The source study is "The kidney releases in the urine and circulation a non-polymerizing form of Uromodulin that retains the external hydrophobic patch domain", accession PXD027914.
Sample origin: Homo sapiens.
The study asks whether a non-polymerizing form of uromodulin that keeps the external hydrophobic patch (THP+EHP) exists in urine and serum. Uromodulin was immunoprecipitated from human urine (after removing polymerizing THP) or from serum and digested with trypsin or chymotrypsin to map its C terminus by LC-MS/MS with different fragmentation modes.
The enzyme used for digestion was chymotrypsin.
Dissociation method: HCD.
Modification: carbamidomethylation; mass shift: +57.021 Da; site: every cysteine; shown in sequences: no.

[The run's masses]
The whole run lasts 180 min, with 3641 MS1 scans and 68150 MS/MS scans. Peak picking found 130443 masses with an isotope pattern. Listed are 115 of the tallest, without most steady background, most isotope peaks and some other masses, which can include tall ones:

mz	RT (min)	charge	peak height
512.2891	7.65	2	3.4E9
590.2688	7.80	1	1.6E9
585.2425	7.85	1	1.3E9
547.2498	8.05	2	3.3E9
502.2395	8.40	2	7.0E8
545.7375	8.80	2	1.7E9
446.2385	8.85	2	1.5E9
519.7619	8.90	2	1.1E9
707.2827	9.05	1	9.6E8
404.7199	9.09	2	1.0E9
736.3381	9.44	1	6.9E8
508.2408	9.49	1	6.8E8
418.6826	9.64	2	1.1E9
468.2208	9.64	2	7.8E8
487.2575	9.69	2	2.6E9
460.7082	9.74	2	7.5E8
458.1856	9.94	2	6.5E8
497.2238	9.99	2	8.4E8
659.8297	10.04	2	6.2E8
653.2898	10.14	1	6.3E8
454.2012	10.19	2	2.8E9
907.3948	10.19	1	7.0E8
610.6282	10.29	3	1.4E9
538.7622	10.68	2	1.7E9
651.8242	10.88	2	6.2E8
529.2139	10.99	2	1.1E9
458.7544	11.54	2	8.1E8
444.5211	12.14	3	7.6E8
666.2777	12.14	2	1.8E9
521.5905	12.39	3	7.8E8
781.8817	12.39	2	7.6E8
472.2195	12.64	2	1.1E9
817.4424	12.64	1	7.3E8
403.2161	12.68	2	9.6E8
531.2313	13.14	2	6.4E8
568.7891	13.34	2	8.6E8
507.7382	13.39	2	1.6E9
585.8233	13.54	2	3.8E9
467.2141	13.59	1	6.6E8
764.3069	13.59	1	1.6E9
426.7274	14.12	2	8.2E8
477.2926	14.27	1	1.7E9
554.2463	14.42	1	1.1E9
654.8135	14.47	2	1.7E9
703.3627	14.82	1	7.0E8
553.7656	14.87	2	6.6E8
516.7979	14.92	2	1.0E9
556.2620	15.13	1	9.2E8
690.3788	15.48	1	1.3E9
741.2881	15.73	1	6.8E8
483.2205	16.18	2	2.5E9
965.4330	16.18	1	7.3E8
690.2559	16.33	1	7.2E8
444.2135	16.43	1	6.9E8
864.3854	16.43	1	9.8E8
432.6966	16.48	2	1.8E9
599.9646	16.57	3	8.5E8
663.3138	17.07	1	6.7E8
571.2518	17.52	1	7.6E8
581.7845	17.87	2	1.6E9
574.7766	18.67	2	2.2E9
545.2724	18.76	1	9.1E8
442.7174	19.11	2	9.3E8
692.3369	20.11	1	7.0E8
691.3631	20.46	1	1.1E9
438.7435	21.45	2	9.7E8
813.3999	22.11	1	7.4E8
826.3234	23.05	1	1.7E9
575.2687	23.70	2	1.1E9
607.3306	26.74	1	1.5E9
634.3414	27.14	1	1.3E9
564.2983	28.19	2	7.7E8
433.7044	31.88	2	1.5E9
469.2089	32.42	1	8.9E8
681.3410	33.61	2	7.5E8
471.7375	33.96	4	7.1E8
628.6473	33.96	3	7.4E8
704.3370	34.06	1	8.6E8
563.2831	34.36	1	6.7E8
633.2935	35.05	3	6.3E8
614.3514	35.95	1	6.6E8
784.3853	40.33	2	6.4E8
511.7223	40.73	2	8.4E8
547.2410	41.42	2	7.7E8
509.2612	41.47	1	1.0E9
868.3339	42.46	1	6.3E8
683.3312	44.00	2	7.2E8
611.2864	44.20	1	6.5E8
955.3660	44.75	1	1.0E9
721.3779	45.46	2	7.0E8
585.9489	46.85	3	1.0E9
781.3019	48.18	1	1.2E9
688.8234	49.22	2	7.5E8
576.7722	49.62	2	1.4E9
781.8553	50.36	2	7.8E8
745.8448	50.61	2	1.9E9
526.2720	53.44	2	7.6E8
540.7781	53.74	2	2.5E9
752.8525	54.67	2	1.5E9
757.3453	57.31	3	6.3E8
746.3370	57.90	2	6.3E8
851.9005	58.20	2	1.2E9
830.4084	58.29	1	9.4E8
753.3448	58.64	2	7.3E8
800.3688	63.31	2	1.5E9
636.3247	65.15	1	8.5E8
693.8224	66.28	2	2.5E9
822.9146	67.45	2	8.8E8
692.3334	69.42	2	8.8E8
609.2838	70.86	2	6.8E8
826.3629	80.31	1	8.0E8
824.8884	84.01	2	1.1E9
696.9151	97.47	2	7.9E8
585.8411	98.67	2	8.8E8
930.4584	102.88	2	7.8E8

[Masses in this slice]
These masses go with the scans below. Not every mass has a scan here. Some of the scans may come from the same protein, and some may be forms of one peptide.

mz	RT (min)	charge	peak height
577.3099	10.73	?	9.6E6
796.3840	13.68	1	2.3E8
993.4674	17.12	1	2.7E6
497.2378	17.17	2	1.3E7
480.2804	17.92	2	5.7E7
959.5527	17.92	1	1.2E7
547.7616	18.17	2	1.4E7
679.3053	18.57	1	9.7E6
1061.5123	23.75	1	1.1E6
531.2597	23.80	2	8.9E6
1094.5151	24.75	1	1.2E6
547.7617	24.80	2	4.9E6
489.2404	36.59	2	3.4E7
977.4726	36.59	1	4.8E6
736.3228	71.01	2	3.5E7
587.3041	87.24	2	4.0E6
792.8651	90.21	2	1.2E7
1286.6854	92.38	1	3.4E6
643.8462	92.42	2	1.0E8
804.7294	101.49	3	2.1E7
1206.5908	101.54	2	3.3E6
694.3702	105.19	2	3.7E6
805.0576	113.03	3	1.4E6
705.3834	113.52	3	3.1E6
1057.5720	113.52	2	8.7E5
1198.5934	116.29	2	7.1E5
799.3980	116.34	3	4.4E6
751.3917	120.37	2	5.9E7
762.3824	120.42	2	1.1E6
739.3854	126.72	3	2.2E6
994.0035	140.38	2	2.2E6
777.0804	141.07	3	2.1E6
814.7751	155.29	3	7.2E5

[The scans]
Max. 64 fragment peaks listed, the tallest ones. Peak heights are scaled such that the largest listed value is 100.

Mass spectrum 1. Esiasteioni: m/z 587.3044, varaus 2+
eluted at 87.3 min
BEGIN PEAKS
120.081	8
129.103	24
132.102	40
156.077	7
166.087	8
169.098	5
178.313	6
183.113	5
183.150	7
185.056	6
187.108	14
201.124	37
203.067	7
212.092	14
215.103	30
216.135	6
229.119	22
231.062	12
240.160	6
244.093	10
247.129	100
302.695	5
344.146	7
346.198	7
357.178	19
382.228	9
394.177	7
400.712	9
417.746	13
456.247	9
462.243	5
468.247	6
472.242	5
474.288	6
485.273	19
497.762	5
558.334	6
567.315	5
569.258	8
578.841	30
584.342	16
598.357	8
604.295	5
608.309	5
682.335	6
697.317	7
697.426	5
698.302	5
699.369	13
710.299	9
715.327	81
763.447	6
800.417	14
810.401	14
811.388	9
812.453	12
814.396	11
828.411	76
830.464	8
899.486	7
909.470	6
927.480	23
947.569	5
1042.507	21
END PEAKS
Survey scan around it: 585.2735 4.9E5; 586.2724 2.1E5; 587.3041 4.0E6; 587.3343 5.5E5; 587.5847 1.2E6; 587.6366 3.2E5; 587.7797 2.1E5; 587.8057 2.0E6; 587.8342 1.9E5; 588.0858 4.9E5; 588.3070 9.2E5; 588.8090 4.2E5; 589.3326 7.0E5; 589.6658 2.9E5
Identified fragments:
- 132.102: y1
- 187.108: int. VD-CO
- 203.067: a2
- 215.103: int. VD
- 229.119: y2-H2O
- 231.062: b2
- 244.093: int. DQ
- 247.129: y2
- 344.146: b3
- 346.198: y3
- 357.178: int. DQI
- 456.247: int. DQIV
- 472.242: b4
- 485.273: int. LKDQ
- 569.258: b5-H2O
- 697.317: b6-H2O
- 698.302: b6-NH3
- 715.327: b6
- 800.417: a7
- 810.401: b7-H2O
- 811.388: b7-NH3
- 812.453: y7-H2O
- 828.411: b7
- 830.464: y7
- 899.486: a8
- 909.470: b8-H2O
- 927.480: b8
- 1042.507: b9
Candidates, best first: {"DDLKDQIVDL": "secure"}

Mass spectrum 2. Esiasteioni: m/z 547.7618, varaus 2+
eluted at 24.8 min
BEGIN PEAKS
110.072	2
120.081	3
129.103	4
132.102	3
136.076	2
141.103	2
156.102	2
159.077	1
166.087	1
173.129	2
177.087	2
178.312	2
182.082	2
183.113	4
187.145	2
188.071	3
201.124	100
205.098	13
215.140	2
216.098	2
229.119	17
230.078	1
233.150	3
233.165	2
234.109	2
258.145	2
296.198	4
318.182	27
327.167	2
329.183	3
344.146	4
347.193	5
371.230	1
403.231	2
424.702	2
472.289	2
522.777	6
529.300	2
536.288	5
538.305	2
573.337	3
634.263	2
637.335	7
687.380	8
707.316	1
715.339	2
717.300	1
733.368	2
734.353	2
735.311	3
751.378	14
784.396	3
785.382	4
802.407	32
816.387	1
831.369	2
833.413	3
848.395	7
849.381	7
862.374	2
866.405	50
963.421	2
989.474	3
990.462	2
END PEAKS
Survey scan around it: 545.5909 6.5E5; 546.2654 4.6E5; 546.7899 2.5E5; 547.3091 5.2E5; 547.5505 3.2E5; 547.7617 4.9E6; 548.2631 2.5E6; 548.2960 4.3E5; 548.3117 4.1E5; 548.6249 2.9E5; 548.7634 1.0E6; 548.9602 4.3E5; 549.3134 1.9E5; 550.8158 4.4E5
Identified fragments:
- 132.102: y1
- 201.124: a2
- 215.140: y2-H2O
- 216.098: int. NT
- 229.119: b2
- 230.078: int. DN
- 233.150: y2
- 344.146: b3
- 424.702: y7-H2O^2
- 472.289: y4-CH4SO
- 536.288: y4
- 573.337: y5-CH4SO
- 637.335: y5
- 687.380: y6-CH4SO
- 715.339: b6
- 733.368: y6-H2O
- 734.353: y6-NH3
- 751.378: y6
- 802.407: y7-CH4SO
- 848.395: y7-H2O
- 849.381: y7-NH3
- 862.374: b7
- 866.405: y7
- 963.421: b8
Candidates, best first: {"DIDNTRM[+15.9949]TL": "secure"}

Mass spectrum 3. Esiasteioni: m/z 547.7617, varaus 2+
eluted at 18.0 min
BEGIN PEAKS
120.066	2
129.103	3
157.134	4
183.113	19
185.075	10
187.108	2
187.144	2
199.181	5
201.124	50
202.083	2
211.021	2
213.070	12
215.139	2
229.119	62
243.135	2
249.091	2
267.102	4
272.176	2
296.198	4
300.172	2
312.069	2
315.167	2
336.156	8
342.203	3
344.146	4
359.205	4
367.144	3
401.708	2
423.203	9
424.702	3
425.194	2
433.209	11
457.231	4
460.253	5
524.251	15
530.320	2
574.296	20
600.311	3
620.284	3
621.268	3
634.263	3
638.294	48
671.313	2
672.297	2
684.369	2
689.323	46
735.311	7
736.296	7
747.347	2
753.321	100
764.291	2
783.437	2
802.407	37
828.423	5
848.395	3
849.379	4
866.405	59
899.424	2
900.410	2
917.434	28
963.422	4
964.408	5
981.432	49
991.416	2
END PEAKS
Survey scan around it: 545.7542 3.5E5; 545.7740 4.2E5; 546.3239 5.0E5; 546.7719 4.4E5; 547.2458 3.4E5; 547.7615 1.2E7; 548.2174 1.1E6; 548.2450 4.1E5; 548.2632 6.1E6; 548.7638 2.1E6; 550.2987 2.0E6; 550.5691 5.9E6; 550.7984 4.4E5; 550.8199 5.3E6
Identified fragments:
- 120.066: y1
- 201.124: a2
- 229.119: b2
- 249.091: y2-H2O
- 267.102: y2
- 342.203: b3
- 344.146: int. DID
- 359.205: y3-CH4SO
- 423.203: y3
- 424.702: y7-H2O^2
- 425.194: y7-NH3^2
- 457.231: b4
- 460.253: y4-CH4SO
- 524.251: y4
- 574.296: y5-CH4SO
- 620.284: y5-H2O
- 621.268: y5-NH3
- 638.294: y5
- 689.323: y6-CH4SO
- 735.311: y6-H2O
- 736.296: y6-NH3
- 753.321: y6
- 802.407: y7-CH4SO
- 828.423: b7
- 848.395: y7-H2O
- 849.379: y7-NH3
- 866.405: y7
- 917.434: y8-CH4SO
- 963.422: y8-H2O
- 964.408: y8-NH3
- 981.432: y8
Candidates, best first: {"LDIDNTRM[+15.9949]T": "secure"}

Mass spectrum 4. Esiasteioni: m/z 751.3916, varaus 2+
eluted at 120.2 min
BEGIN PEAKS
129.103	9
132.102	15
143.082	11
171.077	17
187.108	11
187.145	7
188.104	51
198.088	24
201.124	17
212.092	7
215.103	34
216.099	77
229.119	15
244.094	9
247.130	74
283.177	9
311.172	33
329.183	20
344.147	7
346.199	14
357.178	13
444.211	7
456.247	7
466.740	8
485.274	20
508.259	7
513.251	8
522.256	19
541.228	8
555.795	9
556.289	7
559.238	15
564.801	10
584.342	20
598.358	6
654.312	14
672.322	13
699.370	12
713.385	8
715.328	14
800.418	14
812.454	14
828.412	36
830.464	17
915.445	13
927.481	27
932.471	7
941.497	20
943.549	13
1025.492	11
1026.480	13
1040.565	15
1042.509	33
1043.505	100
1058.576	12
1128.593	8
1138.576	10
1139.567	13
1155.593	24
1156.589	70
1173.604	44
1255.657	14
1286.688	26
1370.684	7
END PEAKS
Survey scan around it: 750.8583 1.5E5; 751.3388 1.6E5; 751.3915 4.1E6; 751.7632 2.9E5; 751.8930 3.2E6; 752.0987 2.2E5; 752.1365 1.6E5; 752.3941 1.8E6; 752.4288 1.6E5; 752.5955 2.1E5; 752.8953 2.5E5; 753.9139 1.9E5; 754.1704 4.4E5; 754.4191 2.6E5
Compared with scan 1, the neutral mass is about 328.17 Da heavier. Recurring here: scan 1's y1, y2, y3 and y7. Shifted by that mass: that scan's b2 to 559.238 (b5 here), b3 to 672.322 (b6 here), b4 to 800.418 (b7 here), b6 to 1043.505 (b9 here), b7 to 1156.589 (b10 here).
Identified fragments:
- 132.102: y1
- 187.108: int. VD-CO
- 188.104: a2
- 198.088: b2-H2O
- 215.103: int. VD
- 216.099: b2
- 229.119: y2-H2O
- 244.094: int. DQ
- 247.130: y2
- 311.172: b3-H2O
- 329.183: b3
- 344.147: int. IDD
- 346.199: y3
- 357.178: int. DQI
- 444.211: b4
- 456.247: int. DQIV
- 485.274: int. LKDQ
- 513.251: b9-H2O^2
- 522.256: b9^2
- 541.228: b5-H2O
- 559.238: b5
- 654.312: b6-H2O
- 672.322: b6
- 800.418: b7
- 812.454: y7-H2O
- 830.464: y7
- 915.445: b8
- 943.549: y8
- 1025.492: b9-H2O
- 1026.480: b9-NH3
- 1040.565: y9-H2O
- 1043.505: b9
- 1058.576: y9
- 1128.593: a10
- 1138.576: b10-H2O
- 1139.567: b10-NH3
- 1155.593: y10-H2O
- 1156.589: b10
- 1173.604: y10
- 1255.657: b11
- 1286.688: y11
- 1370.684: b12
Candidates, best first: {"NTIDDLKDQIVDL": "secure"}

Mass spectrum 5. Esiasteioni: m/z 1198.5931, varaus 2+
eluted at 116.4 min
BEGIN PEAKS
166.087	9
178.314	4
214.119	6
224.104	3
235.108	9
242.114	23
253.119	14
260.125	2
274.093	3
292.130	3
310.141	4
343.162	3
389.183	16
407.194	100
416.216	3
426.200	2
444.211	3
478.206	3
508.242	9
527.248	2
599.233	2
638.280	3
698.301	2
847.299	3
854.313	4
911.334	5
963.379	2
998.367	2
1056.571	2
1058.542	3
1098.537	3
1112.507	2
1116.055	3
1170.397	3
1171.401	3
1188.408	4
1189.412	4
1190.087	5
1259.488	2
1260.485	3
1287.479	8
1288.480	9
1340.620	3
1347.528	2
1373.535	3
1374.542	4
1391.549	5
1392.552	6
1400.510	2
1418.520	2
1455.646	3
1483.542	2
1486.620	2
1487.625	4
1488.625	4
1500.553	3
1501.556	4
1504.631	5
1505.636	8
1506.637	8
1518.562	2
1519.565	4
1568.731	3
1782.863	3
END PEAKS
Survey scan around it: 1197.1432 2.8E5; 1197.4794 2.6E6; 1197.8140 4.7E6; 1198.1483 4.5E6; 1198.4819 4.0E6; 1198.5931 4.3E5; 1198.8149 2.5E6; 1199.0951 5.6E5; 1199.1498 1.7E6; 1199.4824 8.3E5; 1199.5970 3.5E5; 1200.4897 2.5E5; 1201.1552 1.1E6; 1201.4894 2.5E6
Identified fragments:
- 166.087: y1
- 1056.571: b10
- 1058.542: b19^2
- 1098.537: y19^2
- 1112.507: y9
- 1116.055: b20^2
- 1190.087: prec-NH3^2
- 1340.620: y11
- 1455.646: y12
- 1568.731: y13
- 1782.863: y15
Candidates, best first: {"TVGNNKTLLDIDNTRMTLDDF": "probable"}

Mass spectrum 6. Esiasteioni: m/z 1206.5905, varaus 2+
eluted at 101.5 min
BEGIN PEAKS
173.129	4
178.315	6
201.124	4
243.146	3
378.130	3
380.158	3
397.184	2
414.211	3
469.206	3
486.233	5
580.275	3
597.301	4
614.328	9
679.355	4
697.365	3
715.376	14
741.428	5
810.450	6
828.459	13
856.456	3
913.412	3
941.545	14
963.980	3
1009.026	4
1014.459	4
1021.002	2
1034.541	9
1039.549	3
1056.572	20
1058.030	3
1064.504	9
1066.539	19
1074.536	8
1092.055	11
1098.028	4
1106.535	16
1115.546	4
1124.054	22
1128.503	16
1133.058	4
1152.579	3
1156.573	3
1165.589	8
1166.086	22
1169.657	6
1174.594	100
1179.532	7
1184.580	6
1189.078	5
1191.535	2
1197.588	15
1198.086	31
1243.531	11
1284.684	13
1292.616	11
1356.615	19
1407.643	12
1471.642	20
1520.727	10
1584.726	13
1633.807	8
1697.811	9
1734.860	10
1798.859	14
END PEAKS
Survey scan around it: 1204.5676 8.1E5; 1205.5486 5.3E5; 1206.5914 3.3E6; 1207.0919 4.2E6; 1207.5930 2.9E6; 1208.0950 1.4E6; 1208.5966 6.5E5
Against scan 5, the neutral mass is about 15.99 Da heavier. The peaks in common include that scan's b10. Shifted by that mass, divided by the ion's charge: scan 5's b19^2 to 1066.539, b20^2 to 1124.054, y9 to 1128.503, y11 to 1356.615, y12 to 1471.642.
Identified fragments:
- 173.129: a2
- 201.124: b2
- 243.146: int. NK
- 378.130: y3-H2O
- 414.211: int. GNNK
- 469.206: b5-NH3
- 486.233: b5
- 597.301: b6-NH3
- 614.328: b6
- 697.365: b7-H2O
- 715.376: b7
- 810.450: b8-H2O
- 828.459: b8
- 913.412: y7
- 941.545: b9
- 963.980: y16^2
- 1009.026: b18^2
- 1014.459: y8
- 1021.002: y17^2
- 1039.549: b10-NH3
- 1056.572: b10
- 1058.030: b19-NH3^2
- 1064.504: y9-CH4SO
- 1066.539: b19^2
- 1074.536: y19-CH4SO^2
- 1098.028: y19-NH3^2
- 1106.535: y19^2
- 1115.546: b20-NH3^2
- 1124.054: b20^2
- 1128.503: y9
- 1169.657: b11
- 1174.594: prec-CH4SO^2
- 1179.532: y10-CH4SO
- 1197.588: prec-H2O^2
- 1198.086: prec-NH3^2
- 1243.531: y10
- 1284.684: b12
- 1292.616: y11-CH4SO
- 1356.615: y11
- 1407.643: y12-CH4SO
- 1471.642: y12
- 1520.727: y13-CH4SO
- 1584.726: y13
- 1633.807: y14-CH4SO
- 1697.811: y14
- 1734.860: y15-CH4SO
- 1798.859: y15
Candidates, best first: {"TVGNNKTLLDIDNTRM[+15.9949]TLDDF": "secure"}

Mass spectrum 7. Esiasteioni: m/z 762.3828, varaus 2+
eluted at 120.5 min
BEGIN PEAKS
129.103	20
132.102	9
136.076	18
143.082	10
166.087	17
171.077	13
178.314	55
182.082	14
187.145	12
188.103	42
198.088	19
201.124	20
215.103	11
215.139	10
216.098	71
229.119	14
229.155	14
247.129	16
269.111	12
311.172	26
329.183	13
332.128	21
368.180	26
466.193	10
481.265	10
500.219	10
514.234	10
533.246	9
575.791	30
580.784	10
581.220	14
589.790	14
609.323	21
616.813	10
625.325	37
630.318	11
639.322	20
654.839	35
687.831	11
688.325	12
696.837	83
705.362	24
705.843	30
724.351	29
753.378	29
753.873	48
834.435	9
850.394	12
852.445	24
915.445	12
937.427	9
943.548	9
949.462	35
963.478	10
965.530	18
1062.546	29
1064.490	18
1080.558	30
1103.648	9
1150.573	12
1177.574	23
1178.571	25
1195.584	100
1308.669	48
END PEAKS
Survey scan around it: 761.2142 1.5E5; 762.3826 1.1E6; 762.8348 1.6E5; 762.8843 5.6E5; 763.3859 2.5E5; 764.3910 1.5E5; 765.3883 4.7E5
Identified fragments: no ion series assigned
Candidates, best first: none found

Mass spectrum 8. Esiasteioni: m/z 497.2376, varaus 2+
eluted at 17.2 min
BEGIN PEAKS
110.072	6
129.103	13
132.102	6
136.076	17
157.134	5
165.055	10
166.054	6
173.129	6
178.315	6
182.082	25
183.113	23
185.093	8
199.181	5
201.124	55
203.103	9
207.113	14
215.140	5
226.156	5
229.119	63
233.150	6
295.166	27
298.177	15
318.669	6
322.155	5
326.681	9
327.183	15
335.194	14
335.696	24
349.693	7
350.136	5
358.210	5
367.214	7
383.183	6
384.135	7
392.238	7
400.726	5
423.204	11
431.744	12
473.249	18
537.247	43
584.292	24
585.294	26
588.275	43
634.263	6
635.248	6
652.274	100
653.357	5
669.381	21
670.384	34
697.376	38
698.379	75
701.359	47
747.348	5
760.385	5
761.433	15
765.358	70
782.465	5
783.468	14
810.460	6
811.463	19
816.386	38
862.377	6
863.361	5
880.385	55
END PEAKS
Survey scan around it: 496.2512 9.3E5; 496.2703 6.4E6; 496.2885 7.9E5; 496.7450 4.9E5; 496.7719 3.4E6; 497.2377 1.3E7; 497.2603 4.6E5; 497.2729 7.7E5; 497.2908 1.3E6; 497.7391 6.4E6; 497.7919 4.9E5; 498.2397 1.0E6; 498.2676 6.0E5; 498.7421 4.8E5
Compared with scan 3, this peptide measures about 101.05 Da lighter. Shared peaks include that scan's b2. Moved by the same mass: that scan's y2 to 166.054 (y1 here), y3 to 322.155 (y2 here), y4 to 423.204 (y3 here), y5 to 537.247 (y4 here), y6 to 652.274 (y5 here).
Identified fragments:
- 166.054: y1
- 201.124: a2
- 229.119: b2
- 322.155: y2
- 383.183: y6^2
- 423.204: y3
- 473.249: y4-CH4SO
- 537.247: y4
- 588.275: y5-CH4SO
- 634.263: y5-H2O
- 635.248: y5-NH3
- 652.274: y5
- 701.359: y6-CH4SO
- 747.348: y6-H2O
- 765.358: y6
- 816.386: y7-CH4SO
- 862.377: y7-H2O
- 863.361: y7-NH3
- 880.385: y7
Candidates, best first: {"LDIDNTRM[+15.9949]": "secure"}

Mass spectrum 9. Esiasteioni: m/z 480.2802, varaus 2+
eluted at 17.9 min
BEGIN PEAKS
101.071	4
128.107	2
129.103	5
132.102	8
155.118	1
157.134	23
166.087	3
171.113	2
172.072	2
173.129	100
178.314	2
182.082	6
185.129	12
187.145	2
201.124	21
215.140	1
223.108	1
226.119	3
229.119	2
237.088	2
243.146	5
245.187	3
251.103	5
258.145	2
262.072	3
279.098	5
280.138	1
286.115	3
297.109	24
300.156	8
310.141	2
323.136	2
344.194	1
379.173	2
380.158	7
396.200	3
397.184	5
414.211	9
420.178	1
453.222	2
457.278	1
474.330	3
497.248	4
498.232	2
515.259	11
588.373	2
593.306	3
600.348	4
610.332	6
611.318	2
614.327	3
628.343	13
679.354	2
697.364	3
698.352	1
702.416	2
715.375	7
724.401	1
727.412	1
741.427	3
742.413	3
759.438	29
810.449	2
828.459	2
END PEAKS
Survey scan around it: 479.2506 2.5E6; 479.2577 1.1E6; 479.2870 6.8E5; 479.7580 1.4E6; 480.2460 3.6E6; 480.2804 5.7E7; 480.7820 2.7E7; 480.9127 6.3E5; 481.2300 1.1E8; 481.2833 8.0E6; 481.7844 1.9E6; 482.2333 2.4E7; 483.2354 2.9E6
Relative to scan 6, the neutral mass is about 1452.62 Da lighter. The peaks in common include that scan's b2, b6, b7 and b8. Shifted by that mass: scan 6's y13 to 132.102 (y1 here), y14 to 245.187 (y2 here).
Identified fragments:
- 132.102: y1
- 172.072: int. GN
- 173.129: a2
- 187.145: int. TL-CO
- 201.124: b2
- 215.140: int. TL
- 243.146: int. NK
- 245.187: y2
- 258.145: b3
- 286.115: int. GNN
- 344.194: int. NKT
- 414.211: int. GNNK
- 457.278: int. NKTL
- 474.330: y4
- 588.373: y5
- 614.327: b6
- 697.364: b7-H2O
- 698.352: b7-NH3
- 702.416: y6
- 715.375: b7
- 741.427: y7-H2O
- 742.413: y7-NH3
- 759.438: y7
- 810.449: b8-H2O
- 828.459: b8
Candidates, best first: {"TVGNNKTLL": "secure"}

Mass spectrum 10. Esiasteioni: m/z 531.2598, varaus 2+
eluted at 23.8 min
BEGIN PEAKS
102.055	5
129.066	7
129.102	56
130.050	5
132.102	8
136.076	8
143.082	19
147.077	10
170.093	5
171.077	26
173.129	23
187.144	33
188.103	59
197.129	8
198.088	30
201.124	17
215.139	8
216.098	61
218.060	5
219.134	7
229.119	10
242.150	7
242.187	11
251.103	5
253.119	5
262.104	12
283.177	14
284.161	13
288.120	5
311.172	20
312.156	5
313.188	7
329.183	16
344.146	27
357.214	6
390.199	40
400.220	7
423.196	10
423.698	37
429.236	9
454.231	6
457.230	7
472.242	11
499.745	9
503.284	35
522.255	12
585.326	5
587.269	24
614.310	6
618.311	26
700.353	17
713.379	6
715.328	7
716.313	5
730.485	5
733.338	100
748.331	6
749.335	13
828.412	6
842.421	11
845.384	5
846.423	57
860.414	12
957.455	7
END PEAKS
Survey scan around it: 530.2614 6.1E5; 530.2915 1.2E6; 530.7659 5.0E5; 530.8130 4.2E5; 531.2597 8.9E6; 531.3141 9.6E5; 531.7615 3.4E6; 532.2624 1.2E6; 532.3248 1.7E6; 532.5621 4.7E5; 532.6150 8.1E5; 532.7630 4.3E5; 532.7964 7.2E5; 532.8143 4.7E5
Compared with scan 4, this peptide measures about 440.26 Da lighter. Shared peaks include that scan's b2 and b3. Moved by the same mass: scan 4's y7 to 390.199 (y3 here), y8 to 503.284 (y4 here), y9 to 618.311 (y5 here), y10 to 733.338 (y6 here), y11 to 846.423 (y7 here).
Identified fragments:
- 129.066: y1-H2O
- 130.050: y1-NH3
- 147.077: y1
- 187.144: int. TI-CO
- 188.103: a2
- 197.129: int. TI-H2O
- 198.088: b2-H2O
- 201.124: int. ID-CO
- 215.139: int. TI
- 216.098: b2
- 229.119: int. ID
- 242.187: int. LK
- 262.104: y2
- 311.172: b3-H2O
- 312.156: b3-NH3
- 329.183: b3
- 344.146: int. IDD
- 357.214: int. DLK
- 390.199: y3
- 457.230: int. IDDL
- 472.242: int. DDLK
- 503.284: y4
- 522.255: prec-H2O^2
- 618.311: y5
- 715.328: y6-H2O
- 716.313: y6-NH3
- 733.338: y6
- 828.412: y7-H2O
- 846.423: y7
Candidates, best first: {"NTIDDLKDQ": "secure"}

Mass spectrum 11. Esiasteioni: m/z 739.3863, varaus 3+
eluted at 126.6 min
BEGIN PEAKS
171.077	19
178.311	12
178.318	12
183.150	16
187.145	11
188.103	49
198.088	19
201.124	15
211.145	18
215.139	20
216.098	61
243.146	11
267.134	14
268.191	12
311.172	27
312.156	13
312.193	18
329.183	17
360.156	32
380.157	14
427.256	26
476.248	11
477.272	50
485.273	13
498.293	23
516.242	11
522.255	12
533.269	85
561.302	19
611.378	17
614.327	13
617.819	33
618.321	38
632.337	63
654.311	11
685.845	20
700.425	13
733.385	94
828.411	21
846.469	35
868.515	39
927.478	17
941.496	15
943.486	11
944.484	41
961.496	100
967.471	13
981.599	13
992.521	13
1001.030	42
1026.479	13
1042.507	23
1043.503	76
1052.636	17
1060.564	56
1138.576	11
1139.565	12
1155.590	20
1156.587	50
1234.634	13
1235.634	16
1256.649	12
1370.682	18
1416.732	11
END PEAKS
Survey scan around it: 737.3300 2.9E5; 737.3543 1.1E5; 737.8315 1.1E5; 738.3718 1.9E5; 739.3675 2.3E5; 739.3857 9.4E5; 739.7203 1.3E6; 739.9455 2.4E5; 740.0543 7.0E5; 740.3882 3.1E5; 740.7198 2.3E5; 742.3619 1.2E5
Relative to scan 4, the neutral mass is about 714.37 Da heavier. Shared peaks include scan 4's b2, b3, b9, b9^2, b10 and b12. Shifted by that mass: that scan's y1 to 846.469 (y8 here), y2 to 961.496 (y9 here), y3 to 1060.564 (y10 here).
Identified fragments:
- 187.145: int. TI-CO
- 188.103: a2
- 198.088: b2-H2O
- 201.124: int. TV
- 215.139: int. TI
- 216.098: b2
- 243.146: int. NK
- 267.134: y5^2
- 311.172: b3-H2O
- 312.156: b3-NH3
- 329.183: b3
- 476.248: y4
- 485.273: int. LKDQ
- 516.242: y5-NH3
- 522.255: b9^2
- 533.269: y5
- 614.327: y6-H2O
- 632.337: y6
- 654.311: b6-H2O
- 685.845: b12^2
- 733.385: y7
- 846.469: y8
- 943.486: y9-H2O
- 944.484: y17^2
- 961.496: y9
- 992.521: y18-NH3^2
- 1001.030: y18^2
- 1026.479: b9-NH3
- 1043.503: b9
- 1060.564: y10
- 1138.576: b10-H2O
- 1139.565: b10-NH3
- 1156.587: b10
- 1370.682: b12
- 1416.732: y13
Candidates, best first: {"NTIDDLKDQIVDLTVGNNKT": "secure"}

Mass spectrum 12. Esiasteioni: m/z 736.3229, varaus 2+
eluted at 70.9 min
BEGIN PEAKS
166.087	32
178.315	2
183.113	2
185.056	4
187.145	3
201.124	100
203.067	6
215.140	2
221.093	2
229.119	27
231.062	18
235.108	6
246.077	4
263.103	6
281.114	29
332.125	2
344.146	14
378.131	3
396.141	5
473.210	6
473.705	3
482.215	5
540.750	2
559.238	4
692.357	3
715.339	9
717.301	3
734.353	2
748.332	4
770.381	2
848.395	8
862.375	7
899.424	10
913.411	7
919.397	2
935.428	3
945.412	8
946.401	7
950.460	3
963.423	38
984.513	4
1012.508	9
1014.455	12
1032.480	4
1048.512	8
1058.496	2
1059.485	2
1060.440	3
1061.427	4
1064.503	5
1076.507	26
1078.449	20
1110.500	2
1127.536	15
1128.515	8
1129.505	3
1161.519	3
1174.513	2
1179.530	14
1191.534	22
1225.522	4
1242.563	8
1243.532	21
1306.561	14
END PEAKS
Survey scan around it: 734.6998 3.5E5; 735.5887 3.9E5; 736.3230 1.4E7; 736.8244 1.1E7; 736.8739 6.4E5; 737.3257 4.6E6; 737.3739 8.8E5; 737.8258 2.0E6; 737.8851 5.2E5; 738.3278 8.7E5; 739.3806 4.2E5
Relative to scan 2, this peptide measures about 377.12 Da heavier. The peaks in common include that scan's b2, b3, b6, b7 and b8. Shifted by that mass: that scan's y4 to 913.411 (y7 here), y5 to 1014.455 (y8 here), y7 to 1243.532 (y10 here).
Identified fragments:
- 166.087: y1
- 187.145: int. TL-CO
- 201.124: a2
- 203.067: int. DD-CO
- 215.140: int. TL
- 229.119: b2
- 231.062: int. DD
- 263.103: y2-H2O
- 281.114: y2
- 344.146: b3
- 378.131: y3-H2O
- 396.141: y3
- 473.210: b8-H2O^2
- 473.705: b8-NH3^2
- 482.215: b8^2
- 559.238: b5
- 715.339: b6
- 862.375: b7
- 899.424: b8-CH4SO
- 913.411: y7
- 935.428: a8
- 945.412: b8-H2O
- 946.401: b8-NH3
- 950.460: y8-CH4SO
- 963.423: b8
- 1012.508: b9-CH4SO
- 1014.455: y8
- 1048.512: a9
- 1058.496: b9-H2O
- 1059.485: b9-NH3
- 1064.503: y9-CH4SO
- 1076.507: b9
- 1110.500: y9-H2O
- 1127.536: b10-CH4SO
- 1174.513: b10-NH3
- 1179.530: y10-CH4SO
- 1191.534: b10
- 1225.522: y10-H2O
- 1242.563: b11-CH4SO
- 1243.532: y10
- 1306.561: b11
Candidates, best first: {"DIDNTRM[+15.9949]TLDDF": "secure"}

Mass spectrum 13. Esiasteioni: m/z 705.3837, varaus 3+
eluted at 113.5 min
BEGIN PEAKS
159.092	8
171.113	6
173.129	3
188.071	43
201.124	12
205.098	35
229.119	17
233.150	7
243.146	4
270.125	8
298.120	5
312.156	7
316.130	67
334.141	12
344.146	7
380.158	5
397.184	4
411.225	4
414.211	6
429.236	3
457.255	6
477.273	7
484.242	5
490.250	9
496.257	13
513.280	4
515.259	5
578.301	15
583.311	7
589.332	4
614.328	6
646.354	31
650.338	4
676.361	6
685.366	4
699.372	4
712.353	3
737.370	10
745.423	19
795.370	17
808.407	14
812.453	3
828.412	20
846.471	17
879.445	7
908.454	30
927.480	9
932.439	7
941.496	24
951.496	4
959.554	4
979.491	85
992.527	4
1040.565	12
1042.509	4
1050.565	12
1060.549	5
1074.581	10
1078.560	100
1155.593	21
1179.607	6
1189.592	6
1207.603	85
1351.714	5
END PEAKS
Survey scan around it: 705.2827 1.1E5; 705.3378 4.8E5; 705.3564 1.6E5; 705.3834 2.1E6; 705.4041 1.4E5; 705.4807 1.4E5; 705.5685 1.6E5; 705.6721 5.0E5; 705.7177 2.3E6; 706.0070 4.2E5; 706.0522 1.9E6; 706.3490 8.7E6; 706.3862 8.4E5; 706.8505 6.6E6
Identified fragments:
- 201.124: a2
- 229.119: b2
- 233.150: y2
- 344.146: b3
- 414.211: int. GNNK
- 429.236: int. VDLT
- 578.301: b10^2
- 589.332: y5
- 646.354: y6
- 676.361: b12-H2O^2
- 685.366: b12^2
- 745.423: y7
- 828.412: b7
- 846.471: y8
- 941.496: b8
- 959.554: y9
- 992.527: y18-NH3^2
- 1040.565: b9
- 1074.581: y10
- 1155.593: b10
- 1351.714: b12-H2O
Candidates, best first: {"IDDLKDQIVDLTVGNNKTL": "secure"}

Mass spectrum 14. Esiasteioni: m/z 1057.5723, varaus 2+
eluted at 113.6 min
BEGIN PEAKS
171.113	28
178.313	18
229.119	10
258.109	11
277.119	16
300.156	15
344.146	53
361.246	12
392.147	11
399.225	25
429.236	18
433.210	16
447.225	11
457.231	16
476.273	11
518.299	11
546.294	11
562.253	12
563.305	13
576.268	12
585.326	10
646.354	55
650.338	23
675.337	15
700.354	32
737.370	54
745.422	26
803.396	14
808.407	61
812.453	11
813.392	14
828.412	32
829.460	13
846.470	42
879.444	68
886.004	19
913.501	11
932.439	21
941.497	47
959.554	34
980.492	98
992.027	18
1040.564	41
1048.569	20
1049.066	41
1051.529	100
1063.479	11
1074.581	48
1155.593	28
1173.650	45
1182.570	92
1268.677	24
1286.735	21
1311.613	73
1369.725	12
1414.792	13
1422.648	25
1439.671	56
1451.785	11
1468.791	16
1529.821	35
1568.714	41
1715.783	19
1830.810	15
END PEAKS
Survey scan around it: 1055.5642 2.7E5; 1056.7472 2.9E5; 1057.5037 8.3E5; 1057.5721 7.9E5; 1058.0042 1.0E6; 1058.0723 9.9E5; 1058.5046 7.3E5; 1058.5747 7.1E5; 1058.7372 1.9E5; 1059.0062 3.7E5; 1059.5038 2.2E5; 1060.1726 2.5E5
The same neutral mass as scan 13, at another charge and at about the same time. Recurring here: scan 13's b8, b9, b10, y6, y7, y8, y9 and y10.
Identified fragments:
- 229.119: b2
- 344.146: b3
- 361.246: y3
- 429.236: a4
- 457.231: b4
- 585.326: b5
- 646.354: y6
- 700.354: b6
- 745.422: y7
- 828.412: b7
- 829.460: y15^2
- 846.470: y8
- 886.004: y16^2
- 913.501: a8
- 941.497: b8
- 959.554: y9
- 992.027: b18^2
- 1040.564: b9
- 1048.569: prec-H2O^2
- 1049.066: prec-NH3^2
- 1074.581: y10
- 1155.593: b10
- 1173.650: y11
- 1268.677: b11
- 1286.735: y12
- 1369.725: b12
- 1414.792: y13
- 1468.791: b13
- 1529.821: y14
Candidates, best first: {"IDDLKDQIVDLTVGNNKTL": "secure"}

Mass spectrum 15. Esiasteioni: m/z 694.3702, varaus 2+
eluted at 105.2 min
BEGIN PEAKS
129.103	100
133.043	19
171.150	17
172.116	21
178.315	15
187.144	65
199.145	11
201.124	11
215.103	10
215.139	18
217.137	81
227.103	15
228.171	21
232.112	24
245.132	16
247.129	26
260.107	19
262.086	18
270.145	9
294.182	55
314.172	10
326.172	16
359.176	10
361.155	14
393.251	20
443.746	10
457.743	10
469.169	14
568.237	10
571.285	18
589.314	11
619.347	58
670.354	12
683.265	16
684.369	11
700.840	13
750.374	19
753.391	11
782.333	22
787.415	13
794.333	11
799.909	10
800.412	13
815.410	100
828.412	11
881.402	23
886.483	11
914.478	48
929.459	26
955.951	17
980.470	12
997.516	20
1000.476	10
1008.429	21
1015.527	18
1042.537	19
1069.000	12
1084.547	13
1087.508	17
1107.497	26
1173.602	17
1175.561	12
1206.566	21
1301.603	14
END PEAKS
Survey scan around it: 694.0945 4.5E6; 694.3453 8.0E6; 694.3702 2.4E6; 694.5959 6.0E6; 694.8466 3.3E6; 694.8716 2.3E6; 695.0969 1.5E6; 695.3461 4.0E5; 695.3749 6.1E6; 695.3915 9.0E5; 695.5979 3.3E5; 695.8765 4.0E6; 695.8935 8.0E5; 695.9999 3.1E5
Identified fragments:
- 187.144: a2
- 215.139: b2
- 247.129: y2
- 929.459: b8
- 1042.537: b9
- 1173.602: y10
Candidates, best first: {"TIDDLKDQIVDL": "uncertain"}

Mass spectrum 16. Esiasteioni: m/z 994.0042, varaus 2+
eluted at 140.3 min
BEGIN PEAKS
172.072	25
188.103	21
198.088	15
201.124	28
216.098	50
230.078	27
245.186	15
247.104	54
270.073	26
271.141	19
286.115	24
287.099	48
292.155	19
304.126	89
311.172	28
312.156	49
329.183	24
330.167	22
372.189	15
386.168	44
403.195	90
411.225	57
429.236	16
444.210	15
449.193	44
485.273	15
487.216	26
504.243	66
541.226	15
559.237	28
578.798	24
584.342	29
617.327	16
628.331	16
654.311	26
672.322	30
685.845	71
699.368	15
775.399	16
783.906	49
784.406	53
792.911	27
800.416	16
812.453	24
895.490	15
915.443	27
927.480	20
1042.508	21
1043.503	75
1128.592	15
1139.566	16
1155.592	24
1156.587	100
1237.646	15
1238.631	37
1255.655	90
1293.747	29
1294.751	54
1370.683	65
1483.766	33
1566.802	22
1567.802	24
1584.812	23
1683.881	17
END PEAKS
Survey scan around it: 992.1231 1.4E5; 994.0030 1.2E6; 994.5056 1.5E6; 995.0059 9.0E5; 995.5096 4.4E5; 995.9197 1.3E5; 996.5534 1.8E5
Compared with scan 11, this peptide measures about 229.14 Da lighter. The peaks in common include that scan's b2, b3, b9, b10, b12 and b12^2. Moved by the same mass: scan 11's y4 to 247.104 (y2 here), y5 to 304.126 (y3 here), y6 to 403.195 (y4 here), y7 to 504.243 (y5 here), y8 to 617.327 (y6 here).
Identified fragments:
- 172.072: int. GN
- 188.103: a2
- 198.088: b2-H2O
- 201.124: int. TV
- 216.098: b2
- 230.078: y2-NH3
- 247.104: y2
- 271.141: int. VGN
- 286.115: y3-H2O
- 287.099: y3-NH3
- 304.126: y3
- 311.172: b3-H2O
- 312.156: b3-NH3
- 329.183: b3
- 330.167: int. TID
- 372.189: int. KDQ
- 386.168: y4-NH3
- 403.195: y4
- 429.236: int. VDLT
- 444.210: b4
- 485.273: int. LKDQ
- 487.216: y5-NH3
- 504.243: y5
- 541.226: b5-H2O
- 559.237: b5
- 578.798: b10^2
- 617.327: y6
- 628.331: b11^2
- 654.311: b6-H2O
- 672.322: b6
- 685.845: b12^2
- 783.906: b14-H2O^2
- 784.406: b14-H2O^2 13C
- 792.911: b14^2
- 800.416: b7
- 915.443: b8
- 927.480: y9-NH3
- 1043.503: b9
- 1128.592: a10
- 1139.566: b10-NH3
- 1156.587: b10
- 1237.646: b11-H2O
- 1238.631: b11-NH3
- 1255.655: b11
- 1370.683: b12
- 1483.766: b13
- 1566.802: b14-H2O
- 1567.802: b14-NH3
- 1584.812: b14
- 1683.881: b15
Candidates, best first: {"NTIDDLKDQIVDLTVGNN": "secure"}

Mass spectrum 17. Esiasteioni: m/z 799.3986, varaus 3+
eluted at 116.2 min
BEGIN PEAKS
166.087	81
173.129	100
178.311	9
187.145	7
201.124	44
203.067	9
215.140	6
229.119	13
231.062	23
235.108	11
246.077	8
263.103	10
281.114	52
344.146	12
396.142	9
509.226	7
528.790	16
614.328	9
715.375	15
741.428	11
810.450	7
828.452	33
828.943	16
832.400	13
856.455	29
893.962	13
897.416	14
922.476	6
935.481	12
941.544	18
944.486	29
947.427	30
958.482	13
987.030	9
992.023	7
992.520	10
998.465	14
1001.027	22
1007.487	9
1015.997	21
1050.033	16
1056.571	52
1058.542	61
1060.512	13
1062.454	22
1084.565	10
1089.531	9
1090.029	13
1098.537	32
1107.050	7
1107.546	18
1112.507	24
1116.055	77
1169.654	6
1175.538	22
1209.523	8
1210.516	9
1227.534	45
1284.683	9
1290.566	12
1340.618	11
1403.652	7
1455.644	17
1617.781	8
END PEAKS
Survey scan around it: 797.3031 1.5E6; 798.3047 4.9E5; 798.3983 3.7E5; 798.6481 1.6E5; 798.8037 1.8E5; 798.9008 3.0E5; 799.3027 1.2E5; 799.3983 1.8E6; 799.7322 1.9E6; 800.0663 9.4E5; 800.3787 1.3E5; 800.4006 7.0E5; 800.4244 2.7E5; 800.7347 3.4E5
The same neutral mass as scan 5, at another charge and at about the same time. Shared peaks include that scan's b10, b19^2, b20^2, y1, y9, y11, y12 and y19^2.
Identified fragments:
- 166.087: y1
- 173.129: a2
- 187.145: int. TL-CO
- 201.124: b2
- 203.067: int. DD-CO
- 215.140: int. TL
- 229.119: int. LD
- 231.062: int. DD
- 263.103: y2-H2O
- 281.114: y2
- 344.146: int. DID
- 396.142: y3
- 509.226: y4
- 528.790: b10^2
- 614.328: b6
- 715.375: b7
- 810.450: b8-H2O
- 828.452: b8
- 832.400: y14-H2O^2
- 893.962: b16^2
- 897.416: y7
- 935.481: b17-H2O^2
- 941.544: b9
- 944.486: b17^2
- 992.023: b18-H2O^2
- 992.520: b18-NH3^2
- 998.465: y8
- 1001.027: b18^2
- 1050.033: b19-NH3^2
- 1056.571: b10
- 1058.542: b19^2
- 1089.531: y19-H2O^2
- 1090.029: y19-NH3^2
- 1098.537: y19^2
- 1107.050: b20-H2O^2
- 1107.546: b20-NH3^2
- 1112.507: y9
- 1116.055: b20^2
- 1169.654: b11
- 1209.523: y10-H2O
- 1210.516: y10-NH3
- 1227.534: y10
- 1284.683: b12
- 1340.618: y11
- 1455.644: y12
Candidates, best first: {"TVGNNKTLLDIDNTRMTLDDF": "secure"}

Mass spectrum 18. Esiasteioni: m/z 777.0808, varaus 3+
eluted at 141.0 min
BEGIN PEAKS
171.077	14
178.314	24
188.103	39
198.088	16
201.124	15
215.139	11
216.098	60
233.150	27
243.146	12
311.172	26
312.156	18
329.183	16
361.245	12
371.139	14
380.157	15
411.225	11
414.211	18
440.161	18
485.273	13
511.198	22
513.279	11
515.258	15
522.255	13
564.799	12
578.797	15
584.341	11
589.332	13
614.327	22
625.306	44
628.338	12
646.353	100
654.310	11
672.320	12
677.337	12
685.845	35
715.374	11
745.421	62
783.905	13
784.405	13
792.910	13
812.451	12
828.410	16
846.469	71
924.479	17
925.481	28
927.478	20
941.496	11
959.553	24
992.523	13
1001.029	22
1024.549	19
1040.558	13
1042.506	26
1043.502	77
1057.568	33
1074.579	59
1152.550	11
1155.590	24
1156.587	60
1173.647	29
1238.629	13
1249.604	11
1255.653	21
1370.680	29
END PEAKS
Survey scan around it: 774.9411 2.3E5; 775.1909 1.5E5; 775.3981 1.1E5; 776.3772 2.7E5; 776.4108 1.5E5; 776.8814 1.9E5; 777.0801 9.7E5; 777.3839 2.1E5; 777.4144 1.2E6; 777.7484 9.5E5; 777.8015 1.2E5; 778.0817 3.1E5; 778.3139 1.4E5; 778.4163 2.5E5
Compared with scan 11, the neutral mass is about 113.08 Da heavier. Recurring here: that scan's b2, b3, b9, b9^2, b10, b12 and b12^2. Shifted by that mass: scan 11's y4 to 589.332 (y5 here), y5 to 646.353 (y6 here), y6 to 745.421 (y7 here), y7 to 846.469 (y8 here), y8 to 959.553 (y9 here).
Identified fragments:
- 188.103: a2
- 198.088: b2-H2O
- 201.124: int. TV
- 215.139: y2-H2O
- 216.098: b2
- 233.150: y2
- 243.146: int. NK
- 311.172: b3-H2O
- 312.156: b3-NH3
- 329.183: b3
- 361.245: y3
- 414.211: int. GNNK
- 485.273: int. LKDQ
- 522.255: b9^2
- 578.797: b10^2
- 589.332: y5
- 646.353: y6
- 654.310: b6-H2O
- 672.320: b6
- 677.337: b12-NH3^2
- 685.845: b12^2
- 745.421: y7
- 783.905: b14-H2O^2
- 784.405: b14-H2O^2 13C
- 792.910: b14^2
- 846.469: y8
- 959.553: y9
- 992.523: y18-NH3^2
- 1001.029: y18^2
- 1043.502: b9
- 1057.568: y19^2
- 1074.579: y10
- 1156.587: b10
- 1173.647: y11
- 1238.629: b11-NH3
- 1255.653: b11
- 1370.680: b12
Candidates, best first: {"NTIDDLKDQIVDLTVGNNKTL": "secure"}

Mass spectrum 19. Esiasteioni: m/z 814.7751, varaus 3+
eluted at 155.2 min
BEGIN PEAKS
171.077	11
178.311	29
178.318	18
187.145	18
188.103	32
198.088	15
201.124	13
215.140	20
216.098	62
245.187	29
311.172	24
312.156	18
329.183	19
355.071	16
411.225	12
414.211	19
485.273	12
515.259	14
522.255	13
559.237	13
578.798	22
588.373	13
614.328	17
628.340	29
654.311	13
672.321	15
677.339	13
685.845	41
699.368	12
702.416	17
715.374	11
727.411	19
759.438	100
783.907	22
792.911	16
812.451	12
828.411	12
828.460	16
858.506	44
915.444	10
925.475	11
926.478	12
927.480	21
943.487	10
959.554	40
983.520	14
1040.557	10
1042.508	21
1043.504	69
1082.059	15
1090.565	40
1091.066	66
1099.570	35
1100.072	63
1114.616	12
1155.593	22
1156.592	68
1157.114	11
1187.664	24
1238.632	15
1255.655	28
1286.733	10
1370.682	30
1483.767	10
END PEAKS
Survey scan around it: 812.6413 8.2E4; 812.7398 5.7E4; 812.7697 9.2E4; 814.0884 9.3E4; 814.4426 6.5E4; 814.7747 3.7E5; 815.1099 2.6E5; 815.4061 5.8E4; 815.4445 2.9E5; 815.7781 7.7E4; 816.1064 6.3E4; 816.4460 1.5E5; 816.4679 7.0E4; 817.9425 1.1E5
Compared with scan 18, the neutral mass is about 113.08 Da heavier. Shared peaks include that scan's b9, b9^2, b10, b10^2, b11, b12, b12^2 and b14^2. Shifted by that mass: that scan's y5 to 702.416 (y6 here), y6 to 759.438 (y7 here), y7 to 858.506 (y8 here), y8 to 959.554 (y9 here), y10 to 1187.664 (y11 here).
Identified fragments:
- 187.145: int. TI-CO
- 188.103: a2
- 198.088: b2-H2O
- 201.124: int. TV
- 215.140: int. TI
- 216.098: b2
- 245.187: y2
- 311.172: b3-H2O
- 312.156: b3-NH3
- 329.183: b3
- 414.211: int. GNNK
- 485.273: int. LKDQ
- 522.255: b9^2
- 559.237: b5
- 578.798: b10^2
- 588.373: y5
- 654.311: b6-H2O
- 672.321: b6
- 677.339: b12-NH3^2
- 685.845: b12^2
- 702.416: y6
- 759.438: y7
- 783.907: b14-H2O^2
- 792.911: b14^2
- 858.506: y8
- 915.444: b8
- 959.554: y9
- 1043.504: b9
- 1090.565: b20-H2O^2
- 1091.066: b20-NH3^2
- 1099.570: b20^2
- 1100.072: b20^2 13C
- 1156.592: b10
- 1187.664: y11
- 1238.632: b11-NH3
- 1255.655: b11
- 1286.733: y12
- 1370.682: b12
- 1483.767: b13
Candidates, best first: {"NTIDDLKDQIVDLTVGNNKTLL": "secure"}

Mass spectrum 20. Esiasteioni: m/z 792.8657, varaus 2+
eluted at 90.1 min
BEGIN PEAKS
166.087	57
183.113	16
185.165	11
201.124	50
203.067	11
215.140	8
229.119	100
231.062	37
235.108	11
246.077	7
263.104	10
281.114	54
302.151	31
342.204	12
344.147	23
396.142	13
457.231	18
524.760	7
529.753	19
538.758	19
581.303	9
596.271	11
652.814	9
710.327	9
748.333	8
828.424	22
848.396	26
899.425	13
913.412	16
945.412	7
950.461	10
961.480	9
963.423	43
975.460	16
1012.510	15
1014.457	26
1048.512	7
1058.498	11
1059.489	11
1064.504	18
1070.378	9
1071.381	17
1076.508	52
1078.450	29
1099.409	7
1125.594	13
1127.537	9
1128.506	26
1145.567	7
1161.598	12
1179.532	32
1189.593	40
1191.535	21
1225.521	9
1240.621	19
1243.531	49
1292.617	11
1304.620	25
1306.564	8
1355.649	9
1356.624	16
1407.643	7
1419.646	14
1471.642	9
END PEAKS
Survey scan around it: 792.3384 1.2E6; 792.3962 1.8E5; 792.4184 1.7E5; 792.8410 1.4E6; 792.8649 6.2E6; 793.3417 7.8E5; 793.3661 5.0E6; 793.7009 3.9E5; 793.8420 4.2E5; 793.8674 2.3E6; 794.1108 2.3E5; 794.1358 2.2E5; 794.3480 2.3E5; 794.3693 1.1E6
Against scan 12, this peptide measures about 113.09 Da heavier. The peaks in common include scan 12's y1, y2, y3, y7, y8 and y10. Shifted by that mass: that scan's b2 to 342.204 (b3 here), b3 to 457.231 (b4 here), b6 to 828.424 (b7 here), b7 to 975.460 (b8 here), b8 to 1076.508 (b9 here).
Identified fragments:
- 166.087: y1
- 201.124: a2
- 203.067: int. DD-CO
- 215.140: int. TL
- 229.119: b2
- 231.062: int. DD
- 263.104: y2-H2O
- 281.114: y2
- 342.204: b3
- 344.147: int. DID
- 396.142: y3
- 457.231: b4
- 529.753: b9-H2O^2
- 538.758: b9^2
- 652.814: b11^2
- 710.327: b12^2
- 828.424: b7
- 913.412: y7
- 950.461: y8-CH4SO
- 975.460: b8
- 1012.510: b9-CH4SO
- 1014.457: y8
- 1048.512: a9
- 1058.498: b9-H2O
- 1059.489: b9-NH3
- 1064.504: y9-CH4SO
- 1076.508: b9
- 1125.594: b10-CH4SO
- 1128.506: y9
- 1161.598: a10
- 1179.532: y10-CH4SO
- 1189.593: b10
- 1225.521: y10-H2O
- 1240.621: b11-CH4SO
- 1243.531: y10
- 1292.617: y11-CH4SO
- 1304.620: b11
- 1355.649: b12-CH4SO
- 1356.624: y11
- 1407.643: y12-CH4SO
- 1419.646: b12
- 1471.642: y12
Candidates, best first: {"LDIDNTRM[+15.9949]TLDDF": "secure"}

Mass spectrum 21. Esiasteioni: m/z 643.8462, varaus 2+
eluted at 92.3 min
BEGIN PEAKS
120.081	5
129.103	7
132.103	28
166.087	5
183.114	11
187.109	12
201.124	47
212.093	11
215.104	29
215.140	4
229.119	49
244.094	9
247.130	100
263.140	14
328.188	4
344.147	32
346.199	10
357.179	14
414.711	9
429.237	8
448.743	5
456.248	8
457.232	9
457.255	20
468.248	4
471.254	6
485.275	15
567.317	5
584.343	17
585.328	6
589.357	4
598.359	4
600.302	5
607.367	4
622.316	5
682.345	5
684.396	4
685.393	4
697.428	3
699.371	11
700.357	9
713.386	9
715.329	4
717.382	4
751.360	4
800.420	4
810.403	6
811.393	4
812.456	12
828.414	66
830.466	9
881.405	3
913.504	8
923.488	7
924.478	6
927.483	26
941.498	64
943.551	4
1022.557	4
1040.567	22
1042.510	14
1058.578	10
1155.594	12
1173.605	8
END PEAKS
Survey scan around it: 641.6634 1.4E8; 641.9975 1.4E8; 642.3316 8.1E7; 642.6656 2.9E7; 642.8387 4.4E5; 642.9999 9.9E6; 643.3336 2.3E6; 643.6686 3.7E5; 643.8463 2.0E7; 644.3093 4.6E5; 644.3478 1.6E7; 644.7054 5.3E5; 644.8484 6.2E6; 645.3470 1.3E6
Compared with scan 1, the neutral mass is about 113.08 Da heavier. Recurring here: scan 1's y1, y2, y3 and y7. Moved by the same mass: that scan's b2 to 344.147 (b3 here), b3 to 457.232 (b4 here), b4 to 585.328 (b5 here), b6 to 828.414 (b7 here), b7 to 941.498 (b8 here).
Identified fragments:
- 132.103: y1
- 187.109: int. VD-CO
- 201.124: a2
- 215.104: int. VD
- 229.119: b2
- 244.094: int. DQ
- 247.130: y2
- 328.188: y3-H2O
- 344.147: b3
- 346.199: y3
- 357.179: int. DQI
- 414.711: b7^2
- 429.237: a4
- 456.248: int. DQIV
- 457.232: b4
- 471.254: b8^2
- 485.275: int. LKDQ
- 567.317: b5-H2O
- 585.328: b5
- 682.345: b6-H2O
- 700.357: b6
- 800.420: a7
- 810.403: b7-H2O
- 811.393: b7-NH3
- 812.456: y7-H2O
- 828.414: b7
- 830.466: y7
- 913.504: a8
- 923.488: b8-H2O
- 924.478: b8-NH3
- 941.498: b8
- 943.551: y8
- 1022.557: b9-H2O
- 1040.567: b9
- 1058.578: y9
- 1155.594: b10
- 1173.605: y10
Candidates, best first: {"IDDLKDQIVDL": "secure"}

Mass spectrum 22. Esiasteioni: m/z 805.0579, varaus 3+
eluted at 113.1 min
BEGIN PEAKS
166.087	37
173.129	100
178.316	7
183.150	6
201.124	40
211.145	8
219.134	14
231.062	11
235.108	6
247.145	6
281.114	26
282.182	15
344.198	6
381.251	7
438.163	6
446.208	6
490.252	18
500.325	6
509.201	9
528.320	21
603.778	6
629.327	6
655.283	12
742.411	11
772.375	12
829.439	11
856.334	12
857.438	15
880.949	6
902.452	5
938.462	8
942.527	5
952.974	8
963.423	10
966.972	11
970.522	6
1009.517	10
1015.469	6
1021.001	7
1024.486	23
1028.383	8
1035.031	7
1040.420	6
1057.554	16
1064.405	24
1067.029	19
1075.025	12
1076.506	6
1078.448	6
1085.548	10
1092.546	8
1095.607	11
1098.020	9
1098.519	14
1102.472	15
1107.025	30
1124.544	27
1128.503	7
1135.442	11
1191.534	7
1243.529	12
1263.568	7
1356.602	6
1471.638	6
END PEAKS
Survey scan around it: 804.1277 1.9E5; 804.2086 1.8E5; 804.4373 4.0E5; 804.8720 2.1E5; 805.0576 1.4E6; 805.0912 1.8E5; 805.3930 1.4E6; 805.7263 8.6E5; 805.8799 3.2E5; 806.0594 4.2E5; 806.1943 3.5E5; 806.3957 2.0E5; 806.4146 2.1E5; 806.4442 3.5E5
Against scan 6, this peptide measures about 0.99 Da heavier. Shared peaks include that scan's b2, y9, y10, y11, y12 and y17^2. Shifted by that mass, divided by the ion's charge: that scan's b8 to 829.439, b9 to 942.527, b10 to 1057.554, b18^2 to 1009.517, b19^2 to 1067.029.
Identified fragments:
- 166.087: y1
- 173.129: a2
- 201.124: b2
- 231.062: int. DD
- 281.114: y2
- 829.439: b8
- 902.452: b16^2
- 942.527: b9
- 952.974: b17^2
- 1009.517: b18^2
- 1021.001: y17^2
- 1057.554: b10
- 1067.029: b19^2
- 1075.025: y19-CH4SO^2
- 1098.020: y19-H2O^2
- 1098.519: y19-NH3^2
- 1107.025: y19^2
- 1124.544: b20^2
- 1128.503: y9
- 1243.529: y10
- 1356.602: y11
- 1471.638: y12
Candidates, best first: {"TVGN[+0.9840]NKTLLDIDNTRM[+15.9949]TLDDF": "probable", "TVGNN[+0.9840]KTLLDIDNTRM[+15.9949]TLDDF": "outside chance"}
Localization is not certain.

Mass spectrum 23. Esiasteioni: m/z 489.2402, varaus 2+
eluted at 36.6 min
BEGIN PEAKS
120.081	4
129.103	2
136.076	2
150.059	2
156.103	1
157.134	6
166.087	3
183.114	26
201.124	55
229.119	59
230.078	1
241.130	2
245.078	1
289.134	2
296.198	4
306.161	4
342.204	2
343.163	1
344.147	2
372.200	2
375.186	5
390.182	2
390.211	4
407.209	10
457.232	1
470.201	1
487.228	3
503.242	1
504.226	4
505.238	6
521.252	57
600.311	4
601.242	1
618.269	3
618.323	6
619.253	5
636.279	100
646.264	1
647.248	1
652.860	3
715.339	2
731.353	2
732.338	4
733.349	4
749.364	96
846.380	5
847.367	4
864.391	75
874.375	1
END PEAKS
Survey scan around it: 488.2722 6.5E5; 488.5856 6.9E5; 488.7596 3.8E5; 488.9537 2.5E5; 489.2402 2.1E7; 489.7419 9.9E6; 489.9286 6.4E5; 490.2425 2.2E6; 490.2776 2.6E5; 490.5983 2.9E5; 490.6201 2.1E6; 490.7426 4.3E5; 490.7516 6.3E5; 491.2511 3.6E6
Relative to scan 8, this peptide measures about 15.99 Da lighter. Recurring here: scan 8's b2. Moved by the same mass: that scan's y1 to 150.059, y2 to 306.161, y3 to 407.209, y4 to 521.252, y5 to 636.279.
Identified fragments:
- 150.059: y1
- 201.124: a2
- 229.119: b2
- 230.078: int. DN
- 289.134: y2-NH3
- 306.161: y2
- 342.204: b3
- 343.163: int. IDN
- 344.147: int. DID
- 372.200: int. NTR
- 375.186: y6^2
- 390.182: y3-NH3
- 407.209: y3
- 457.232: b4
- 487.228: int. DNTR
- 503.242: y4-H2O
- 504.226: y4-NH3
- 521.252: y4
- 618.269: y5-H2O
- 619.253: y5-NH3
- 636.279: y5
- 731.353: y6-H2O
- 732.338: y6-NH3
- 749.364: y6
- 846.380: y7-H2O
- 847.367: y7-NH3
- 864.391: y7
Candidates, best first: {"LDIDNTRM": "secure"}

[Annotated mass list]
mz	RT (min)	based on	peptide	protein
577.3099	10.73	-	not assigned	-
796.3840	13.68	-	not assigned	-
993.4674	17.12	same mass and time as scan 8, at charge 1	LDIDNTRM[+15.9949]	KRT9 (or a close relative), a contaminant
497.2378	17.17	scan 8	LDIDNTRM[+15.9949]	KRT9 (or a close relative), a contaminant
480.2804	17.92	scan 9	TVGNNKTLL	KRT9 (or a close relative), a contaminant
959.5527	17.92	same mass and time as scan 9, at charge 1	TVGNNKTLL	KRT9 (or a close relative), a contaminant
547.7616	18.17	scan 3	LDIDNTRM[+15.9949]T	KRT9 (or a close relative), a contaminant
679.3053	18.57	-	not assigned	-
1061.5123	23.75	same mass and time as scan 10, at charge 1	NTIDDLKDQ	KRT9 (or a close relative), a contaminant
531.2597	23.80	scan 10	NTIDDLKDQ	KRT9 (or a close relative), a contaminant
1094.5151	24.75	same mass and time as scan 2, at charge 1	DIDNTRM[+15.9949]TL	KRT9 (or a close relative), a contaminant
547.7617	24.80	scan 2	DIDNTRM[+15.9949]TL	KRT9 (or a close relative), a contaminant
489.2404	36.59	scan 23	LDIDNTRM	KRT9 (or a close relative), a contaminant
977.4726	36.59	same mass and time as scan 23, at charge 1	LDIDNTRM	KRT9 (or a close relative), a contaminant
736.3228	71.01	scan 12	DIDNTRM[+15.9949]TLDDF	KRT9 (or a close relative), a contaminant
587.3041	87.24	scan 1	DDLKDQIVDL	KRT9 (or a close relative), a contaminant
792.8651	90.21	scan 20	LDIDNTRM[+15.9949]TLDDF	KRT9 (or a close relative), a contaminant
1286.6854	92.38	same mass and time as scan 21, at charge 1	IDDLKDQIVDL	KRT9 (or a close relative), a contaminant
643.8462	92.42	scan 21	IDDLKDQIVDL	KRT9 (or a close relative), a contaminant
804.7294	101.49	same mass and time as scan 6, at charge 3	TVGNNKTLLDIDNTRM[+15.9949]TLDDF	KRT9 (or a close relative), a contaminant
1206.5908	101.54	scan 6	TVGNNKTLLDIDNTRM[+15.9949]TLDDF	KRT9 (or a close relative), a contaminant
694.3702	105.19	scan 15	TIDDLKDQIVDL (only a guess)	KRT9 (or a close relative), a contaminant, if the peptide is right
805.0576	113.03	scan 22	TVGN[+0.9840]NKTLLDIDNTRM[+15.9949]TLDDF (site uncertain)	KRT9 (or a close relative), a contaminant
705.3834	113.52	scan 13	IDDLKDQIVDLTVGNNKTL	KRT9 (or a close relative), a contaminant
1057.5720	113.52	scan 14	IDDLKDQIVDLTVGNNKTL	KRT9 (or a close relative), a contaminant
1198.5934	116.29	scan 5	TVGNNKTLLDIDNTRMTLDDF	KRT9 (or a close relative), a contaminant
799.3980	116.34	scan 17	TVGNNKTLLDIDNTRMTLDDF	KRT9 (or a close relative), a contaminant
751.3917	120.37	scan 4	NTIDDLKDQIVDL	KRT9 (or a close relative), a contaminant
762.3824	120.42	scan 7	not assigned	-
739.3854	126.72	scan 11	NTIDDLKDQIVDLTVGNNKT	KRT9 (or a close relative), a contaminant
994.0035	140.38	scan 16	NTIDDLKDQIVDLTVGNN	KRT9 (or a close relative), a contaminant
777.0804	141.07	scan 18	NTIDDLKDQIVDLTVGNNKTL	KRT9 (or a close relative), a contaminant
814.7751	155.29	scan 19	NTIDDLKDQIVDLTVGNNKTLL	KRT9 (or a close relative), a contaminant

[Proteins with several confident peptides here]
- Scans 1, 2, 3, 4, 5, 6, 8, 9, 10, 11, 12, 13, 14, 16, 17, 18, 19, 20, 21, 22 and 23: 16 peptides of Keratin, type I cytoskeletal 9 (KRT9, P35527), a common contaminant. These scans cover residues 206-239 of its 623 residues. Scan 15 may belong here too.